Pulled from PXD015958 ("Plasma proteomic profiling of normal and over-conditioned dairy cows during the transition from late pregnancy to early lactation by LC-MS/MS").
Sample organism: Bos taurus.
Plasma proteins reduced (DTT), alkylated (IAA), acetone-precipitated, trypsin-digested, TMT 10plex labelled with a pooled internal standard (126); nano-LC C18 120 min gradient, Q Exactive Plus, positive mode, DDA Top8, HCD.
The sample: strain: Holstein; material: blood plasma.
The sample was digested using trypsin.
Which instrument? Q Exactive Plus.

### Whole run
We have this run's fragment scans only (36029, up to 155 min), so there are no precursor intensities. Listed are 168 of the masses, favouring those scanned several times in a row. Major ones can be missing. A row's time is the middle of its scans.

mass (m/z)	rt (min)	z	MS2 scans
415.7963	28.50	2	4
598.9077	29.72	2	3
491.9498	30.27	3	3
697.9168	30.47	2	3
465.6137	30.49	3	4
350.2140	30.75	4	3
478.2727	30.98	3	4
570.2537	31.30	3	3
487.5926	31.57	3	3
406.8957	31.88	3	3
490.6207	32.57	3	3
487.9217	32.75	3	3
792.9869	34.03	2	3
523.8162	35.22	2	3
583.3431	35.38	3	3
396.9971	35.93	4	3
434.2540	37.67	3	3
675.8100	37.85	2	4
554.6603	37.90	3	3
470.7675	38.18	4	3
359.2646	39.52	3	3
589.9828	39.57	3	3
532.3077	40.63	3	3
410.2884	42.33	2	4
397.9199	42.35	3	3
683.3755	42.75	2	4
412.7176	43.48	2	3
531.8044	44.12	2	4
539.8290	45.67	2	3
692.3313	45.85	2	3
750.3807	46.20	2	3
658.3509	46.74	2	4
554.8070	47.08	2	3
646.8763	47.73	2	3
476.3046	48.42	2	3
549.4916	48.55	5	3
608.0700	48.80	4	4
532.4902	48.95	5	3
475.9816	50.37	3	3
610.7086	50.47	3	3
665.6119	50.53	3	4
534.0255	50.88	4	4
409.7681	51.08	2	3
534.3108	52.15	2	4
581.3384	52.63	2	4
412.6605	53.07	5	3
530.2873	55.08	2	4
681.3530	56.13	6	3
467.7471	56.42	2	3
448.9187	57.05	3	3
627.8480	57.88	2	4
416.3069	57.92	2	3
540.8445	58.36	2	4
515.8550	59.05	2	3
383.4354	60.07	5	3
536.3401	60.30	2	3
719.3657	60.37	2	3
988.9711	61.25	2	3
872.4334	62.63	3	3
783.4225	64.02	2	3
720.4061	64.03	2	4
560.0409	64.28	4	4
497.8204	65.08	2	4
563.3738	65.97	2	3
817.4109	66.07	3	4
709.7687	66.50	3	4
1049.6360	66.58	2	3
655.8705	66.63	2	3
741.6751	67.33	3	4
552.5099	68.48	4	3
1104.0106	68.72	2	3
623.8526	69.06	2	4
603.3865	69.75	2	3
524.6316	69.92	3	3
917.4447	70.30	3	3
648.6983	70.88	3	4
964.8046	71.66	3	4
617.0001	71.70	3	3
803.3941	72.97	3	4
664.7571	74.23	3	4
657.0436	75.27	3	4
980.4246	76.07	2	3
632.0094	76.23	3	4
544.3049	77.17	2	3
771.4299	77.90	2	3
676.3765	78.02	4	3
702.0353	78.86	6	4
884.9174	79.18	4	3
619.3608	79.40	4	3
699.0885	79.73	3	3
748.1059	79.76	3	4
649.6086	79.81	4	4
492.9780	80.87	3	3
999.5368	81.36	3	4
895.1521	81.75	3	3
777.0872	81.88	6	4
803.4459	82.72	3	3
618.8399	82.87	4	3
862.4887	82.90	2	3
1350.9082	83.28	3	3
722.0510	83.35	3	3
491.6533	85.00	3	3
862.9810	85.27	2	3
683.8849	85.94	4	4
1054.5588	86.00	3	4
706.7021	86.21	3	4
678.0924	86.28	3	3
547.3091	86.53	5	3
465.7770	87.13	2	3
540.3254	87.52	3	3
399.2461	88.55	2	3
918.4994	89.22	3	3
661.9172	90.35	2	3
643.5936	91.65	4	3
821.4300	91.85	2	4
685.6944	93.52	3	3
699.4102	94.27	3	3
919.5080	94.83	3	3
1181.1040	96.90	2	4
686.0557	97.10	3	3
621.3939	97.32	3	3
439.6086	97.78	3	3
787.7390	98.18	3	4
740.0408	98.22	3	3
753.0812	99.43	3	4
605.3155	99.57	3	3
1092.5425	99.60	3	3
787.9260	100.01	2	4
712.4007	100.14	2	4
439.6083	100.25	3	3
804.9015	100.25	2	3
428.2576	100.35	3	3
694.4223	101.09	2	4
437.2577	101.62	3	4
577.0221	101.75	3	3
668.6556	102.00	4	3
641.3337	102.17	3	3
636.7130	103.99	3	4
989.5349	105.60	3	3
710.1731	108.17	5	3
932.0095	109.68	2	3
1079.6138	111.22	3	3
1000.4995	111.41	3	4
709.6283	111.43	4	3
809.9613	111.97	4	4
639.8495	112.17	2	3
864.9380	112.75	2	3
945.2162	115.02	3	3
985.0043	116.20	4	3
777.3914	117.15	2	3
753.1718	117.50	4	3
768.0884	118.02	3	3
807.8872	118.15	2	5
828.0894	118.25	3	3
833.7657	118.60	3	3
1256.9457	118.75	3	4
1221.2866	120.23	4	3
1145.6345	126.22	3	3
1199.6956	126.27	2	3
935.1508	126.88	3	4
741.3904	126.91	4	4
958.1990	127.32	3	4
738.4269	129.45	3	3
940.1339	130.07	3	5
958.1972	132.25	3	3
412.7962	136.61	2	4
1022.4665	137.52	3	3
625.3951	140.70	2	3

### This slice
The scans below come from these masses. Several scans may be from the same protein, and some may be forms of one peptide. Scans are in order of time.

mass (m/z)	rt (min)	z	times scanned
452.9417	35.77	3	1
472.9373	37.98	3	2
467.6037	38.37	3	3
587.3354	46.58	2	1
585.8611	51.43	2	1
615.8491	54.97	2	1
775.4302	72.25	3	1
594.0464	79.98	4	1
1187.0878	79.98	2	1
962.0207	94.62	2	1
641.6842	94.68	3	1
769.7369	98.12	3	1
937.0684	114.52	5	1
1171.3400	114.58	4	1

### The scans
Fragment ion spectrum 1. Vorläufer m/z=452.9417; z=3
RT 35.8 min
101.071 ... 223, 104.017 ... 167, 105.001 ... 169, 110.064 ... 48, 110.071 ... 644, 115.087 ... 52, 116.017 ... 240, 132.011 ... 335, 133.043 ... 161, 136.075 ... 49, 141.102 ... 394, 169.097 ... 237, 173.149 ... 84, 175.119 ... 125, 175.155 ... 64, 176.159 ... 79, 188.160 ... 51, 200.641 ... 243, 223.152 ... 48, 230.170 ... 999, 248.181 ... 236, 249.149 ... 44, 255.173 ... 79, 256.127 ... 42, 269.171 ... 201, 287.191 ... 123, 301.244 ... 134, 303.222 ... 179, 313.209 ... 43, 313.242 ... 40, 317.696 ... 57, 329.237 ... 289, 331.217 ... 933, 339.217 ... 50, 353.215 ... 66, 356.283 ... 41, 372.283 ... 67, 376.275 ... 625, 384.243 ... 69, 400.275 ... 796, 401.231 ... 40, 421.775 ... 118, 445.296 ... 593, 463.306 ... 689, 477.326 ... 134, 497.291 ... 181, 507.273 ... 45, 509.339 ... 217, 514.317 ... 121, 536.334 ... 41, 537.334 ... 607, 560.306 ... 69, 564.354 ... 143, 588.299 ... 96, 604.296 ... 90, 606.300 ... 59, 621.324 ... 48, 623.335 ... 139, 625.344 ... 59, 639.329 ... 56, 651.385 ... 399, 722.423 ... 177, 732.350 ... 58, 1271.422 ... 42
Fragment annotation: 376.275 -> y1, 287.191 -> b1, 400.275 -> b2, 537.334 -> b3, 269.171 -> b3²⁺, 372.283 -> a2, 509.339 -> a3, 110.071 -> immonium H, 230.170 -> whole tag
Peptide call: [TMT6plex]-GLHSPTTGK[TMT6plex] with an M+1 precursor
Estimated probability: 70%
Other candidates: [TMT6plex]-GLHPSTTGK[TMT6plex] with an M+1 precursor, 15%
Source protein: Homeobox even-skipped homolog protein 2 (EVX2, A0A3Q1LJP1), if the peptide is right

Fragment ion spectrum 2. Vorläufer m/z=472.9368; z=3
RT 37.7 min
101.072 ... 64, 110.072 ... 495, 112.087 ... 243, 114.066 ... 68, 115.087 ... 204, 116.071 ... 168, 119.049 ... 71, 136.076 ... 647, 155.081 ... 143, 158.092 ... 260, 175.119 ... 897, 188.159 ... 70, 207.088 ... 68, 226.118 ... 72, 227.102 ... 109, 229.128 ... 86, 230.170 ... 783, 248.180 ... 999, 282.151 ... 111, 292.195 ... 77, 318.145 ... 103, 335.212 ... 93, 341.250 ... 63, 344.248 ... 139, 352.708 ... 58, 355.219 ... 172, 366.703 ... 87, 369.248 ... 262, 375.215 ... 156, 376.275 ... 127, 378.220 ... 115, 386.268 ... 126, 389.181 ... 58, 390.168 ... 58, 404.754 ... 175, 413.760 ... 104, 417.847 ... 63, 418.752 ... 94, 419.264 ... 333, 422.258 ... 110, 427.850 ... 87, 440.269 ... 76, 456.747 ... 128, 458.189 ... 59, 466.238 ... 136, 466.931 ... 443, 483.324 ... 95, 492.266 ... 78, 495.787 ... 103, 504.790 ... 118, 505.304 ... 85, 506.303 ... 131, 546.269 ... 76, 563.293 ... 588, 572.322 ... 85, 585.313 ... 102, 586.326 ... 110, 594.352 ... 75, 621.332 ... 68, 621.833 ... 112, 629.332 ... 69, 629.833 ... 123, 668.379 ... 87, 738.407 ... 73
Fragment annotation: 175.119 -> y1, 466.238 -> y4, 563.293 -> y5, 282.151 -> y5²⁺, 386.268 -> b1, 378.220 -> b4²⁺, 504.790 -> b7²⁺, 586.326 -> b8²⁺, 621.833 -> b9²⁺, 158.092 -> y1-NH3, 229.128 -> y2-NH3, 546.269 -> y5-NH3, 738.407 -> b4-NH3, 418.752 -> b5-H2O²⁺, 495.787 -> b7-H2O²⁺, 466.931 -> parent-H2O³⁺, 318.145 -> int. PGY, 389.181 -> int. PGYA, 101.072 -> immonium Q, 112.087 -> immonium R-NH3, 136.076 -> immonium Y, 230.170 -> whole tag
Peptide call: [TMT6plex]-RP[Oxidation]QQVPGYAR
Estimated probability: 55%
Source protein: Complement factor B (CFB, P81187), if the peptide is right

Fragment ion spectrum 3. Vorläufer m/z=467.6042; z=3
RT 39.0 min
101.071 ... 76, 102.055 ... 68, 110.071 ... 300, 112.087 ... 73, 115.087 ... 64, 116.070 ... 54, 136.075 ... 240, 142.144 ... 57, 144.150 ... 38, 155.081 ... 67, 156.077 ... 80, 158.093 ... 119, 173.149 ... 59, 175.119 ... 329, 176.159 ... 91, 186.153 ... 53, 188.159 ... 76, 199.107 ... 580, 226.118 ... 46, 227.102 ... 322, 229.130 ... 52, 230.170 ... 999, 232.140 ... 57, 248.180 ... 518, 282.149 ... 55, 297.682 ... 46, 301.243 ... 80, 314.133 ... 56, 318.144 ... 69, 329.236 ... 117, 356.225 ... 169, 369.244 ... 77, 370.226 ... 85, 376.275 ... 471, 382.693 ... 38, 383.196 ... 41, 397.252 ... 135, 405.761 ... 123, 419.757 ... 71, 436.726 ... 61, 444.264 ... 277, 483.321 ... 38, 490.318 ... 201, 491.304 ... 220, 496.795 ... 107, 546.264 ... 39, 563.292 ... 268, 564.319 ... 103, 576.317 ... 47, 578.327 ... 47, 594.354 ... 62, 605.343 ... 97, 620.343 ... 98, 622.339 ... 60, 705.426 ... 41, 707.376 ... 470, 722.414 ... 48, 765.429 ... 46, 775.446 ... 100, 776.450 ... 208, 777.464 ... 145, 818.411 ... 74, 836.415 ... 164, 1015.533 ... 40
Fragment annotation: 175.119 -> y1, 563.292 -> y5, 282.149 -> y5²⁺, 1015.533 -> y9, 483.321 -> b2, 370.226 -> b4²⁺, 419.757 -> b5²⁺, 496.795 -> b7²⁺, 578.327 -> b8²⁺, 158.093 -> y1-NH3, 229.130 -> y2-NH3, 546.264 -> y5-NH3, 594.354 -> b3-NH3, 297.682 -> b3-NH3²⁺, 722.414 -> b4-NH3, 101.071 -> immonium Q, 112.087 -> immonium R-NH3, 136.075 -> immonium Y, 230.170 -> whole tag
Peptide call: [TMT6plex]-RPQQVPGYAR
Estimated probability: 99%
Source protein: Complement factor B (CFB, P81187)

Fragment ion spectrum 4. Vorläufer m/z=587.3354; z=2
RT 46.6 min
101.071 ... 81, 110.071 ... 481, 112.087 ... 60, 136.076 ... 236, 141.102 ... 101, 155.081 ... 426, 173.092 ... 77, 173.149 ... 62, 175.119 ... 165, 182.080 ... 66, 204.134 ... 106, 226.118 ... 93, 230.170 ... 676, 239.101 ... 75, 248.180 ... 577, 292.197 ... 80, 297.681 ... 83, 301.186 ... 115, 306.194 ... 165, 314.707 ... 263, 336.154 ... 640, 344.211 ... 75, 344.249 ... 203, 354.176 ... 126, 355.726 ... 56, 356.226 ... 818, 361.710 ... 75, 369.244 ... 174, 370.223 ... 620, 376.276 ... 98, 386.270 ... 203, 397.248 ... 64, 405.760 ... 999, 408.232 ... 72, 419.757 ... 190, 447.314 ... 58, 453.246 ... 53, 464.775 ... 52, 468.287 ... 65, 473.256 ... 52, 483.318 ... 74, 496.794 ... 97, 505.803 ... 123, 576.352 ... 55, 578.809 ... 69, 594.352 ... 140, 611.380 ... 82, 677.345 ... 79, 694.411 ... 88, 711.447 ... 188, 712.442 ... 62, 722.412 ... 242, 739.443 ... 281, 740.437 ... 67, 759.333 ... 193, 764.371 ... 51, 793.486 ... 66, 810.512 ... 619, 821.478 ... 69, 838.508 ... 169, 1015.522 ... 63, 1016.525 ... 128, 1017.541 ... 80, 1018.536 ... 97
Compared with scan 3, this peptide measures about 227.13 Da lighter. Shared peaks include that scan's b2, b4²⁺, b5²⁺ and b7²⁺. Moved by the same mass: that scan's y5 to 336.154 (y3 here).
Fragment annotation: 182.080 -> y1, 239.101 -> y2, 336.154 -> y3, 386.270 -> b1, 483.318 -> b2, 611.380 -> b3, 739.443 -> b4, 370.223 -> b4²⁺, 838.508 -> b5, 419.757 -> b5²⁺, 468.287 -> b6²⁺, 496.794 -> b7²⁺, 594.352 -> b3-NH3, 722.412 -> b4-NH3, 361.710 -> b4-NH3²⁺, 821.478 -> b5-NH3, 711.447 -> a4, 810.512 -> a5, 354.176 -> int. PQQ, 453.246 -> int. PQQV, 101.071 -> immonium Q, 112.087 -> immonium R-NH3, 136.076 -> immonium Y, 230.170 -> whole tag
Peptide call: [TMT6plex]-RPQQVPGY
Estimated probability: 99%
Source protein: Complement factor B (CFB, P81187)

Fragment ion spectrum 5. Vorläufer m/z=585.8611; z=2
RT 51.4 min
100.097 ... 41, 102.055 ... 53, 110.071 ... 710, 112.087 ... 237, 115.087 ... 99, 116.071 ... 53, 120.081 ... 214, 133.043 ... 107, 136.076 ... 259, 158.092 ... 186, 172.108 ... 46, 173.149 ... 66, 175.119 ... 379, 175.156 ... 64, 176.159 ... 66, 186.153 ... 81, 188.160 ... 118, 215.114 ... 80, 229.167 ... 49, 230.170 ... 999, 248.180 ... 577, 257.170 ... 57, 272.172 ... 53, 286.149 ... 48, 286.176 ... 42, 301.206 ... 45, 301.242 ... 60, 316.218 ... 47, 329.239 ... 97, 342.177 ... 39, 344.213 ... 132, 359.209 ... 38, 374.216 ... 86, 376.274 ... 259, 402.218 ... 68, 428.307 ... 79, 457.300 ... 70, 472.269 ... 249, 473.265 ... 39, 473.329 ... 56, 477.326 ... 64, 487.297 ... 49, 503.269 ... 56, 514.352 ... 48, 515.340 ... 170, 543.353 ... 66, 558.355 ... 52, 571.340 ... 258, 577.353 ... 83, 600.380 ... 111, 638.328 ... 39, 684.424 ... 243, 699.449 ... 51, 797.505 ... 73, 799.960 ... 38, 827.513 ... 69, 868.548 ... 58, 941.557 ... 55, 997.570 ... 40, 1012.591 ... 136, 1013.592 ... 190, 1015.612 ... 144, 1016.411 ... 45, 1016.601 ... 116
Fragment annotation: 175.119 -> y1, 374.216 -> y4, 487.297 -> y5, 600.380 -> y6, 699.449 -> y7, 827.513 -> y8, 344.213 -> b1, 472.269 -> b2, 571.340 -> b3, 684.424 -> b4, 797.505 -> b5, 868.548 -> b6, 158.092 -> y1-NH3, 215.114 -> y2-NH3, 286.149 -> y3-NH3, 316.218 -> a1, 543.353 -> a3, 577.353 -> parent-NH3²⁺, 112.087 -> immonium R-NH3, 230.170 -> whole tag
Peptide call: [TMT6plex]-NQVIIAAGR
Estimated probability: 99%
Source protein: Phosphatidylinositol-glycan-specific phospholipase D (GPLD1, P80109)

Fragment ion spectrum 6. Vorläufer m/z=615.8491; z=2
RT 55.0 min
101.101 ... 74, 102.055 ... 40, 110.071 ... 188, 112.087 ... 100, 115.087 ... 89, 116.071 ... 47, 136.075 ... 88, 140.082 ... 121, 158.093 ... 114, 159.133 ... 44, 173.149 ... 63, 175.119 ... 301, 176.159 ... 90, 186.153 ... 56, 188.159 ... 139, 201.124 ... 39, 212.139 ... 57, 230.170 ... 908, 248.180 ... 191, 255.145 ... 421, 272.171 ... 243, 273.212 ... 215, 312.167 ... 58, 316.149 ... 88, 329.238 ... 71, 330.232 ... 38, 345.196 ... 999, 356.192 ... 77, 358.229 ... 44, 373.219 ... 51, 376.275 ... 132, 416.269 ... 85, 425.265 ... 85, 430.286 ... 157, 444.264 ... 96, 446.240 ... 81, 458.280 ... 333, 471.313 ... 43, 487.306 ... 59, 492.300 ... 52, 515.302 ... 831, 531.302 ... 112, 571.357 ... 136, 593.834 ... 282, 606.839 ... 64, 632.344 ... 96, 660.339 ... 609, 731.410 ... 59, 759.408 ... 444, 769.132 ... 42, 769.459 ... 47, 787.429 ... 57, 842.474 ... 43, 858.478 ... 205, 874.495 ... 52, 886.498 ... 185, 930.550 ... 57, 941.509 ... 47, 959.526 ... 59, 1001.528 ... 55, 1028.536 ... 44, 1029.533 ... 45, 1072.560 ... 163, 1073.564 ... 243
Fragment annotation: 175.119 -> y1, 272.171 -> y2, 373.219 -> y3, 571.357 -> y5, 787.429 -> y7, 886.498 -> y8, 345.196 -> b1, 444.264 -> b2, 531.302 -> b3, 660.339 -> b4, 759.408 -> b5, 858.478 -> b6, 959.526 -> b7, 158.093 -> y1-NH3, 255.145 -> y2-NH3, 356.192 -> y3-NH3, 941.509 -> b7-H2O, 416.269 -> a2, 632.344 -> a4, 731.410 -> a5, 606.839 -> parent-H2O²⁺, 201.124 -> int. VT, 316.149 -> int. VSE, 102.055 -> immonium E, 112.087 -> immonium R-NH3, 230.170 -> whole tag
Peptide call: [TMT6plex]-DVSEVVTPR
Estimated probability: 99%
Source protein: Complement factor B (CFB, P81187)

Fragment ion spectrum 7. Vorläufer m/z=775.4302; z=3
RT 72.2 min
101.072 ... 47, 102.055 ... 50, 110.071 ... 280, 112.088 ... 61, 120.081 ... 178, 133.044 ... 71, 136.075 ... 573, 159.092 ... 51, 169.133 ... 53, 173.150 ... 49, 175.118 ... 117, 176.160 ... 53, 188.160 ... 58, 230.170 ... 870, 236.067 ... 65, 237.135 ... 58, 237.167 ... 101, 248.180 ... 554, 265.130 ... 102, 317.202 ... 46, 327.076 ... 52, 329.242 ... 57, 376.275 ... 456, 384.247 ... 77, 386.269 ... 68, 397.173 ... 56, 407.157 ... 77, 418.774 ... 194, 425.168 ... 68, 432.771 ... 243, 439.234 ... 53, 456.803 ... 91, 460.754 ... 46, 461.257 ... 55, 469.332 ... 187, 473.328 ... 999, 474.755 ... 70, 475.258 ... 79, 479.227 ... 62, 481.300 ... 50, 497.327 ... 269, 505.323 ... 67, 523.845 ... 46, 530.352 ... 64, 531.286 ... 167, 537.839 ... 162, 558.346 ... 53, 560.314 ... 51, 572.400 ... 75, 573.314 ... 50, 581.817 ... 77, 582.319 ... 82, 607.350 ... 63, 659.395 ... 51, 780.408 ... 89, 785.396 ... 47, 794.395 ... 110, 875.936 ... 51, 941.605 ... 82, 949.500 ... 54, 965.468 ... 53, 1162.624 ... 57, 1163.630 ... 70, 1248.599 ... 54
Fragment annotation: 376.275 -> y1, 505.323 -> y2, 965.468 -> y6, 1248.599 -> y8, 432.771 -> b3²⁺, 481.300 -> b4²⁺, 537.839 -> b5²⁺, 102.055 -> immonium E, 136.075 -> immonium Y, 159.092 -> immonium W, 230.170 -> whole tag
Peptide call: [TMT6plex]-K[TMT6plex]NYPLPWDEDTEK[TMT6plex] with an M+2 precursor
Estimated probability: 98%
Source protein: Phosphatidylinositol-glycan-specific phospholipase D (GPLD1, P80109)

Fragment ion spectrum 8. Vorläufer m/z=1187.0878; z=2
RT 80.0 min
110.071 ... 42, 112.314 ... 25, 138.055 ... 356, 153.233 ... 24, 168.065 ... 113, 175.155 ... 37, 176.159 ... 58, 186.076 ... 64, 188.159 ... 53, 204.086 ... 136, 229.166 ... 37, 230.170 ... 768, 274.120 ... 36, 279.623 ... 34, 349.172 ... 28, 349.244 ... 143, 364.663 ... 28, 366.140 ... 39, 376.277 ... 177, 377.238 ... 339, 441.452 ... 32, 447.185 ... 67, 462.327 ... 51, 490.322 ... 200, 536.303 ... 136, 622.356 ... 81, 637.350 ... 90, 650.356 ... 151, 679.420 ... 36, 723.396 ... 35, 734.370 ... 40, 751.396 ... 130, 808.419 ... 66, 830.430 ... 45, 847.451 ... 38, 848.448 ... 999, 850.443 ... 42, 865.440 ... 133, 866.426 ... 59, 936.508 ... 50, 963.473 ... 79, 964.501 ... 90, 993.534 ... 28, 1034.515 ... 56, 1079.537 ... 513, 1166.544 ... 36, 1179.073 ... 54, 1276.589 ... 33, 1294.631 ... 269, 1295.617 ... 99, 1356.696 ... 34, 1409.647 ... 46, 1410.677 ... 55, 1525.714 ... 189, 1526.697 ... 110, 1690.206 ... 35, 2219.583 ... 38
Fragment annotation: 376.277 -> y1, 536.303 -> y2, 637.350 -> y3, 848.448 -> y5, 963.473 -> y6, 1034.515 -> y7, 1294.631 -> y9, 1409.647 -> y10, 377.238 -> b1, 490.322 -> b2, 650.356 -> b3, 751.396 -> b4, 808.419 -> b5, 865.440 -> b6, 964.501 -> b7, 1079.537 -> b8, 1410.677 -> b11, 1525.714 -> b12, 734.370 -> y4-NH3, 830.430 -> y5-H2O, 349.244 -> a1, 462.327 -> a2, 622.356 -> a3, 936.508 -> a7, 274.120 -> int. LC[Carbamidomethyl], 447.185 -> int. DPYA, 230.170 -> whole tag
Peptide call: [TMT6plex]-FLC[Carbamidomethyl]TGGVDPYADPNTC[Carbamidomethyl]K[TMT6plex]
Estimated probability: 99%
Source protein: Complement factor B (CFB, P81187)

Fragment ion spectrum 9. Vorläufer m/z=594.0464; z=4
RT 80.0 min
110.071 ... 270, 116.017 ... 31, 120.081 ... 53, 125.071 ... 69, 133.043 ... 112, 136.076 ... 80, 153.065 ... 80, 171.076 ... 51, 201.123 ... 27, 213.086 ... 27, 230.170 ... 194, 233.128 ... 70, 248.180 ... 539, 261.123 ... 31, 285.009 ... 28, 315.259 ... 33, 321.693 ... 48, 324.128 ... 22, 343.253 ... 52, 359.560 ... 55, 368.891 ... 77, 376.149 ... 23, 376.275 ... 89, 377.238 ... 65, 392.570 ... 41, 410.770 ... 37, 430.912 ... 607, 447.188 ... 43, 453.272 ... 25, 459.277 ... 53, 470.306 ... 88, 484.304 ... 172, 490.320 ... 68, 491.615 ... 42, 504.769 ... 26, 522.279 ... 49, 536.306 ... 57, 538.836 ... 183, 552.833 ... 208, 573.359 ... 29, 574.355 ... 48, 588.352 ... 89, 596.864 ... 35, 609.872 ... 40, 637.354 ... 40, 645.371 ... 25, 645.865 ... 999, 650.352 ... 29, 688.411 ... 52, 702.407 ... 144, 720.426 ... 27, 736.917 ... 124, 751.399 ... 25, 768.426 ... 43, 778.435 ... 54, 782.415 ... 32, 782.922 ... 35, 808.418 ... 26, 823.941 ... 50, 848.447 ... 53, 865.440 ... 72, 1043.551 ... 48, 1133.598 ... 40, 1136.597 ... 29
The same neutral mass as scan 8, in a different charge state and at about the same time. The peaks in common include that scan's b3, b4, b5, b6, y1, y2, y3 and y5.
Fragment annotation: 376.275 -> y1, 536.306 -> y2, 637.354 -> y3, 848.447 -> y5, 377.238 -> b1, 490.320 -> b2, 650.352 -> b3, 751.399 -> b4, 808.418 -> b5, 865.440 -> b6, 120.081 -> immonium F, 133.043 -> immonium C(cam), 136.076 -> immonium Y, 230.170 -> whole tag
Peptide call: [TMT6plex]-FLC[Carbamidomethyl]TGGVDPYADPNTC[Carbamidomethyl]K[TMT6plex]
Estimated probability: 90%
Source protein: Complement factor B (CFB, P81187)

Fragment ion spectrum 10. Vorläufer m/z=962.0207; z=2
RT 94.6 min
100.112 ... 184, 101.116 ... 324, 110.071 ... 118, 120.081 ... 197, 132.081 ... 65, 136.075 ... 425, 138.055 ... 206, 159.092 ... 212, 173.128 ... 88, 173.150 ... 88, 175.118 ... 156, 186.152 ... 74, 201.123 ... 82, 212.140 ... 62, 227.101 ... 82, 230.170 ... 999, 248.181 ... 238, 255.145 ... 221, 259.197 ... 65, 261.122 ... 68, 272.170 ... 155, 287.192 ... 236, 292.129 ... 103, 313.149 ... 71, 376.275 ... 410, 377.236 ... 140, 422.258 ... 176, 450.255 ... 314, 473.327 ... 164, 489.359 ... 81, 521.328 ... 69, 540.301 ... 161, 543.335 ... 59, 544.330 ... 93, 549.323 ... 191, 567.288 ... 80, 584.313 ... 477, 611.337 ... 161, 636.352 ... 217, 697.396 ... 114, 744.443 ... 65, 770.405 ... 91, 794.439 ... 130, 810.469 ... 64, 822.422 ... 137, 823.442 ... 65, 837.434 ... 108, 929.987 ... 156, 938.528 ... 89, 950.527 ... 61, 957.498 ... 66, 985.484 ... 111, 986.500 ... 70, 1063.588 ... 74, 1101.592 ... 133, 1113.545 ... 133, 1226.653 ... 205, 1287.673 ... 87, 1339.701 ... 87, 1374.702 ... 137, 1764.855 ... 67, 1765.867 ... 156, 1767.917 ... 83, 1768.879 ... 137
Fragment annotation: 175.118 -> y1, 272.170 -> y2, 584.313 -> y6, 697.396 -> y7, 810.469 -> y8, 938.528 -> y9, 1101.592 -> y10, 1287.673 -> y11, 1374.702 -> y12, 287.192 -> b1, 450.255 -> b2, 549.323 -> b3, 636.352 -> b4, 822.422 -> b5, 985.484 -> b6, 1113.545 -> b7, 1226.653 -> b8, 1339.701 -> b9, 255.145 -> y2-NH3, 567.288 -> y6-NH3, 259.197 -> a1, 422.258 -> a2, 521.328 -> a3, 794.439 -> a5, 957.498 -> a6, 292.129 -> int. YQ, 313.149 -> int. PGSA, 136.075 -> immonium Y, 159.092 -> immonium W, 230.170 -> whole tag
Peptide call: [TMT6plex]-GYVSWYQLIPGSAPR
Estimated probability: 99%
Source protein: IGL@ protein (IGL@, Q3T101)

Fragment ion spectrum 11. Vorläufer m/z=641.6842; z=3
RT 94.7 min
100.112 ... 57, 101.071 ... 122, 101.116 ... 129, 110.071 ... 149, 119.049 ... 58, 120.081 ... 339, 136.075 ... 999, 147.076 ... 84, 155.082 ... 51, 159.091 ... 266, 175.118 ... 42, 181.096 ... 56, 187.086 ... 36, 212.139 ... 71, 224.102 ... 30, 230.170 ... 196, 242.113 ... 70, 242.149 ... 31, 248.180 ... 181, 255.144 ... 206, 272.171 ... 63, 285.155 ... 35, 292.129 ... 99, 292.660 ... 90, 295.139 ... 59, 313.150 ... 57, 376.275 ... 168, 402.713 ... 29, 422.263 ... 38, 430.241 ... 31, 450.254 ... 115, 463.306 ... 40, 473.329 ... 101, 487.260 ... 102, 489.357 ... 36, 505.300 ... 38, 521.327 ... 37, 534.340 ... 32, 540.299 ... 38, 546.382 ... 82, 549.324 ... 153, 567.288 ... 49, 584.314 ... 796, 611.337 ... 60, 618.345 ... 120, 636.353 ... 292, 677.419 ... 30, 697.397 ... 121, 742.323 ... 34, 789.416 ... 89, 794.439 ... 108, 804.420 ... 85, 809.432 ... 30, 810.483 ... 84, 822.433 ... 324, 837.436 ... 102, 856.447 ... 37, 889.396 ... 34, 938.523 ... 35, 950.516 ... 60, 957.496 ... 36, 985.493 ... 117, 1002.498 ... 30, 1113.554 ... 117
The same neutral mass as scan 10, at another charge and at about the same time. Recurring here: scan 10's b5, b6, b7, y1, y2, y6, y7 and y8.
Fragment annotation: 175.118 -> y1, 272.171 -> y2, 430.241 -> y4, 487.260 -> y5, 584.314 -> y6, 292.660 -> y6²⁺, 697.397 -> y7, 810.483 -> y8, 450.254 -> b2, 549.324 -> b3, 636.353 -> b4, 822.433 -> b5, 985.493 -> b6, 1113.554 -> b7, 255.144 -> y2-NH3, 567.288 -> y6-NH3, 618.345 -> b4-H2O, 804.420 -> b5-H2O, 422.263 -> a2, 521.327 -> a3, 794.439 -> a5, 957.496 -> a6, 155.082 -> int. PG, 224.102 -> int. PGS-H2O, 242.113 -> int. PGS, 242.149 -> int. QL, 292.129 -> int. YQ, 313.150 -> int. PGSA, 101.071 -> immonium Q, 136.075 -> immonium Y, 159.091 -> immonium W, 230.170 -> whole tag
Peptide call: [TMT6plex]-GYVSWYQLIPGSAPR
Estimated probability: 99%
Source protein: IGL@ protein (IGL@, Q3T101)

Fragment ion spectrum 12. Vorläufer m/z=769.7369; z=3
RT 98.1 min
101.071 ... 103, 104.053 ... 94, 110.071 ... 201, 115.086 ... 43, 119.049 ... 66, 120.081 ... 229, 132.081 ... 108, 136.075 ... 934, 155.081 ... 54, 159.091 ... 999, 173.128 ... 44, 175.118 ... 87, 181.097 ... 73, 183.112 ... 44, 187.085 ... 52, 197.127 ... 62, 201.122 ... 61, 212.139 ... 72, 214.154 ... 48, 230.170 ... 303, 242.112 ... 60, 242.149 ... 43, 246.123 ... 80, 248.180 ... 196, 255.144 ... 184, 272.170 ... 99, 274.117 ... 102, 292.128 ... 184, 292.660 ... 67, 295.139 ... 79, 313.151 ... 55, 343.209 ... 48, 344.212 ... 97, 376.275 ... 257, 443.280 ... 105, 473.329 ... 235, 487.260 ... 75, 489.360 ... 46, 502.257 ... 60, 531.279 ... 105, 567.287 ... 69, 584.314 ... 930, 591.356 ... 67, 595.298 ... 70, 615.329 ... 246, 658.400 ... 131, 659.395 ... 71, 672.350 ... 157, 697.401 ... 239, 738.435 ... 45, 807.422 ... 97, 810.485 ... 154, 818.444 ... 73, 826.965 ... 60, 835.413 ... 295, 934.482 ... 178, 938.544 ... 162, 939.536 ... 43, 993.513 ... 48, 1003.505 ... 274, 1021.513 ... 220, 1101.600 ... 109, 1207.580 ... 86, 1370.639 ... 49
Against scan 11, this peptide measures about 384.16 Da heavier. The peaks in common include that scan's y1, y2, y5, y6, y6²⁺, y7 and y8.
Fragment annotation: 175.118 -> y1, 272.170 -> y2, 343.209 -> y3, 487.260 -> y5, 584.314 -> y6, 292.660 -> y6²⁺, 697.401 -> y7, 810.485 -> y8, 938.544 -> y9, 1101.600 -> y10, 344.212 -> b1, 443.280 -> b2, 255.144 -> y2-NH3, 567.287 -> y6-NH3, 1003.505 -> b8-NH3, 155.081 -> int. PG, 214.154 -> int. QL-CO, 242.112 -> int. PGS, 242.149 -> int. QL, 246.123 -> int. SW-CO, 274.117 -> int. SW, 292.128 -> int. YQ, 313.151 -> int. PGSA, 101.071 -> immonium Q, 136.075 -> immonium Y, 159.091 -> immonium W, 230.170 -> whole tag
Peptide call: [TMT6plex]-NVGNGYVSWYQLIPGSAPR
Estimated probability: 99%
Source protein: IGL@ protein (IGL@, Q3T101)

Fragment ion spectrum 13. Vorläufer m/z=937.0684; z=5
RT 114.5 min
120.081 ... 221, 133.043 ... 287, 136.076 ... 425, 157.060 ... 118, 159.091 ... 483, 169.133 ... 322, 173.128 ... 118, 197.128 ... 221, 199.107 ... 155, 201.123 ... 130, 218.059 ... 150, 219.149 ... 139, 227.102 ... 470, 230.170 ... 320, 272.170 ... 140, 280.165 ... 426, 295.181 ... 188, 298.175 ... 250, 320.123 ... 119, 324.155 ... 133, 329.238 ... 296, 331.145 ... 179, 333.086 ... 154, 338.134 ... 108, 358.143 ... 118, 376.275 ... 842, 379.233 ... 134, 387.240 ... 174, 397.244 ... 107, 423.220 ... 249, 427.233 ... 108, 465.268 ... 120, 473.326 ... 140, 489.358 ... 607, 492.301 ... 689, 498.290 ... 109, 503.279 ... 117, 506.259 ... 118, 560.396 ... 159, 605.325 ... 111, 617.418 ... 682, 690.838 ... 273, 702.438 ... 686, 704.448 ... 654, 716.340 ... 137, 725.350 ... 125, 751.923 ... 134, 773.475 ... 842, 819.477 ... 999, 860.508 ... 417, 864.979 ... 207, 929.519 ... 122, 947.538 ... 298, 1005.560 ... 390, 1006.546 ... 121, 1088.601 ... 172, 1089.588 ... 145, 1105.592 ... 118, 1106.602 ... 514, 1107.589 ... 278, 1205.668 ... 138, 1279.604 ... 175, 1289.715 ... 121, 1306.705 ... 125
Fragment annotation: 376.275 -> y1, 489.358 -> y2, 773.475 -> b5, 120.081 -> immonium F, 136.076 -> immonium Y, 159.091 -> immonium W, 230.170 -> whole tag
Peptide call: [TMT6plex]-SPFLVEQFQ[Deamidated]EYFLGGLEDMAFWSTNIYHLTSYM[Oxidation]LK[TMT6plex] with an M+1 precursor
Estimated probability: 20%
Other candidates: [TMT6plex]-SPFLVEQ[Deamidated]FQEYFLGGLEDMAFWSTNIYHLTSYM[Oxidation]LK[TMT6plex] with an M+1 precursor, 15%; [TMT6plex]-SPFLVEQFQEYFLGGLEDMAFWSTN[Deamidated]IYHLTSYM[Oxidation]LK[TMT6plex] with an M+1 precursor, 5%
Source protein: Phosphatidylinositol-glycan-specific phospholipase D (GPLD1, P80109), if the peptide is right

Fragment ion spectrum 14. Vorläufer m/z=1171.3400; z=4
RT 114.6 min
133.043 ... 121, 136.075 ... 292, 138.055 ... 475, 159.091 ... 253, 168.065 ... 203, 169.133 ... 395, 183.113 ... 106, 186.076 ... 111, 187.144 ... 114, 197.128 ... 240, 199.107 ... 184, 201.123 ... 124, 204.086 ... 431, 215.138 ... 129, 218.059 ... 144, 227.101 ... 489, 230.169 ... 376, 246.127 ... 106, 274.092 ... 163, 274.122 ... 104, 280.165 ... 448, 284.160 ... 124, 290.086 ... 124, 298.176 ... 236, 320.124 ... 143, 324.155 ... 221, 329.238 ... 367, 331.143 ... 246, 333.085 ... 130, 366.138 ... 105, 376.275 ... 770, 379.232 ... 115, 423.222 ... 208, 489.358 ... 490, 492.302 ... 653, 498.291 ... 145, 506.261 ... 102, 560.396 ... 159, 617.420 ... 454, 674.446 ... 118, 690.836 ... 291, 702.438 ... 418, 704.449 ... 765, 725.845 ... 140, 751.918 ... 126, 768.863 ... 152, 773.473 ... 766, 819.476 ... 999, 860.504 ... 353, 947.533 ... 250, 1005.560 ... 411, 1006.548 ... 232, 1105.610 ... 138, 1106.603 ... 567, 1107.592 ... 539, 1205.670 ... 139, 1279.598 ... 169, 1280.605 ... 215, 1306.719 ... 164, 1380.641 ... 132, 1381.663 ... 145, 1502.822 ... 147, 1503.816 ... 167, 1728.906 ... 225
Fragment annotation: 376.275 -> y1, 489.358 -> y2, 1728.906 -> y12, 773.473 -> b5, 136.075 -> immonium Y, 159.091 -> immonium W, 230.169 -> whole tag
Peptide call: [TMT6plex]-SPFLVEQFQEYFLGGLEDMAFWSTNIYHLTSYM[Oxidation]LK[TMT6plex] with an M+3 precursor
Estimated probability: 30%
Other candidates: [TMT6plex]-SPFLVEQFQEYFLGGLEDM[Oxidation]AFWSTNIYHLTSYMLK[TMT6plex] with an M+3 precursor, 10%; [TMT6plex]-SPFLVEQFQEYFLGGLEDMAFWSTNIYH[Oxidation]LTSYMLK[TMT6plex] with an M+3 precursor, 5%
Source protein: Phosphatidylinositol-glycan-specific phospholipase D (GPLD1, P80109), if the peptide is right

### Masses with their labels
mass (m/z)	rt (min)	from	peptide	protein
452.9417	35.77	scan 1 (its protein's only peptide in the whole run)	[TMT6plex]-GLHSPTTGK[TMT6plex] with an M+1 precursor (uncertain)	EVX2, if the peptide is right (rests on one peptide)
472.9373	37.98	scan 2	[TMT6plex]-RP[Oxidation]QQVPGYAR (uncertain)	CFB, if the peptide is right
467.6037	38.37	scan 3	[TMT6plex]-RPQQVPGYAR	CFB
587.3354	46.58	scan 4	[TMT6plex]-RPQQVPGY	CFB
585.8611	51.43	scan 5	[TMT6plex]-NQVIIAAGR	GPLD1
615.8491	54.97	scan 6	[TMT6plex]-DVSEVVTPR	CFB
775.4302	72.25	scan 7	[TMT6plex]-K[TMT6plex]NYPLPWDEDTEK[TMT6plex] with an M+2 precursor	GPLD1
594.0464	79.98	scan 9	[TMT6plex]-FLC[Carbamidomethyl]TGGVDPYADPNTC[Carbamidomethyl]K[TMT6plex]	CFB
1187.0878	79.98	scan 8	[TMT6plex]-FLC[Carbamidomethyl]TGGVDPYADPNTC[Carbamidomethyl]K[TMT6plex]	CFB
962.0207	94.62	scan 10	[TMT6plex]-GYVSWYQLIPGSAPR	IGL@
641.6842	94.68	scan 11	[TMT6plex]-GYVSWYQLIPGSAPR	IGL@
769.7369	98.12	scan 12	[TMT6plex]-NVGNGYVSWYQLIPGSAPR	IGL@
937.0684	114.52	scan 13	[TMT6plex]-SPFLVEQFQ[Deamidated]EYFLGGLEDMAFWSTNIYHLTSYM[Oxidation]LK[TMT6plex] with an M+1 precursor (only a guess)	GPLD1, if the peptide is right
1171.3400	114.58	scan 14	[TMT6plex]-SPFLVEQFQEYFLGGLEDMAFWSTNIYHLTSYM[Oxidation]LK[TMT6plex] with an M+3 precursor (only a guess)	GPLD1, if the peptide is right

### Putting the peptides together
- Scans 3, 4, 6, 8 and 9: 4 peptides of Complement factor B (CFB, P81187). These scans cover residues 671-696 and 727-736 of its 761 residues. Scan 2 may belong here too.
- Scans 5 and 7: 2 peptides of Phosphatidylinositol-glycan-specific phospholipase D (GPLD1, P80109). These scans cover residues 102-114 and 812-820 of its 839 residues. Scans 13 and 14 may belong here too.
- Scans 10, 11 and 12: 2 peptides of IGL@ protein (IGL@, Q3T101). These scans cover residues 47-65 of its 235 residues.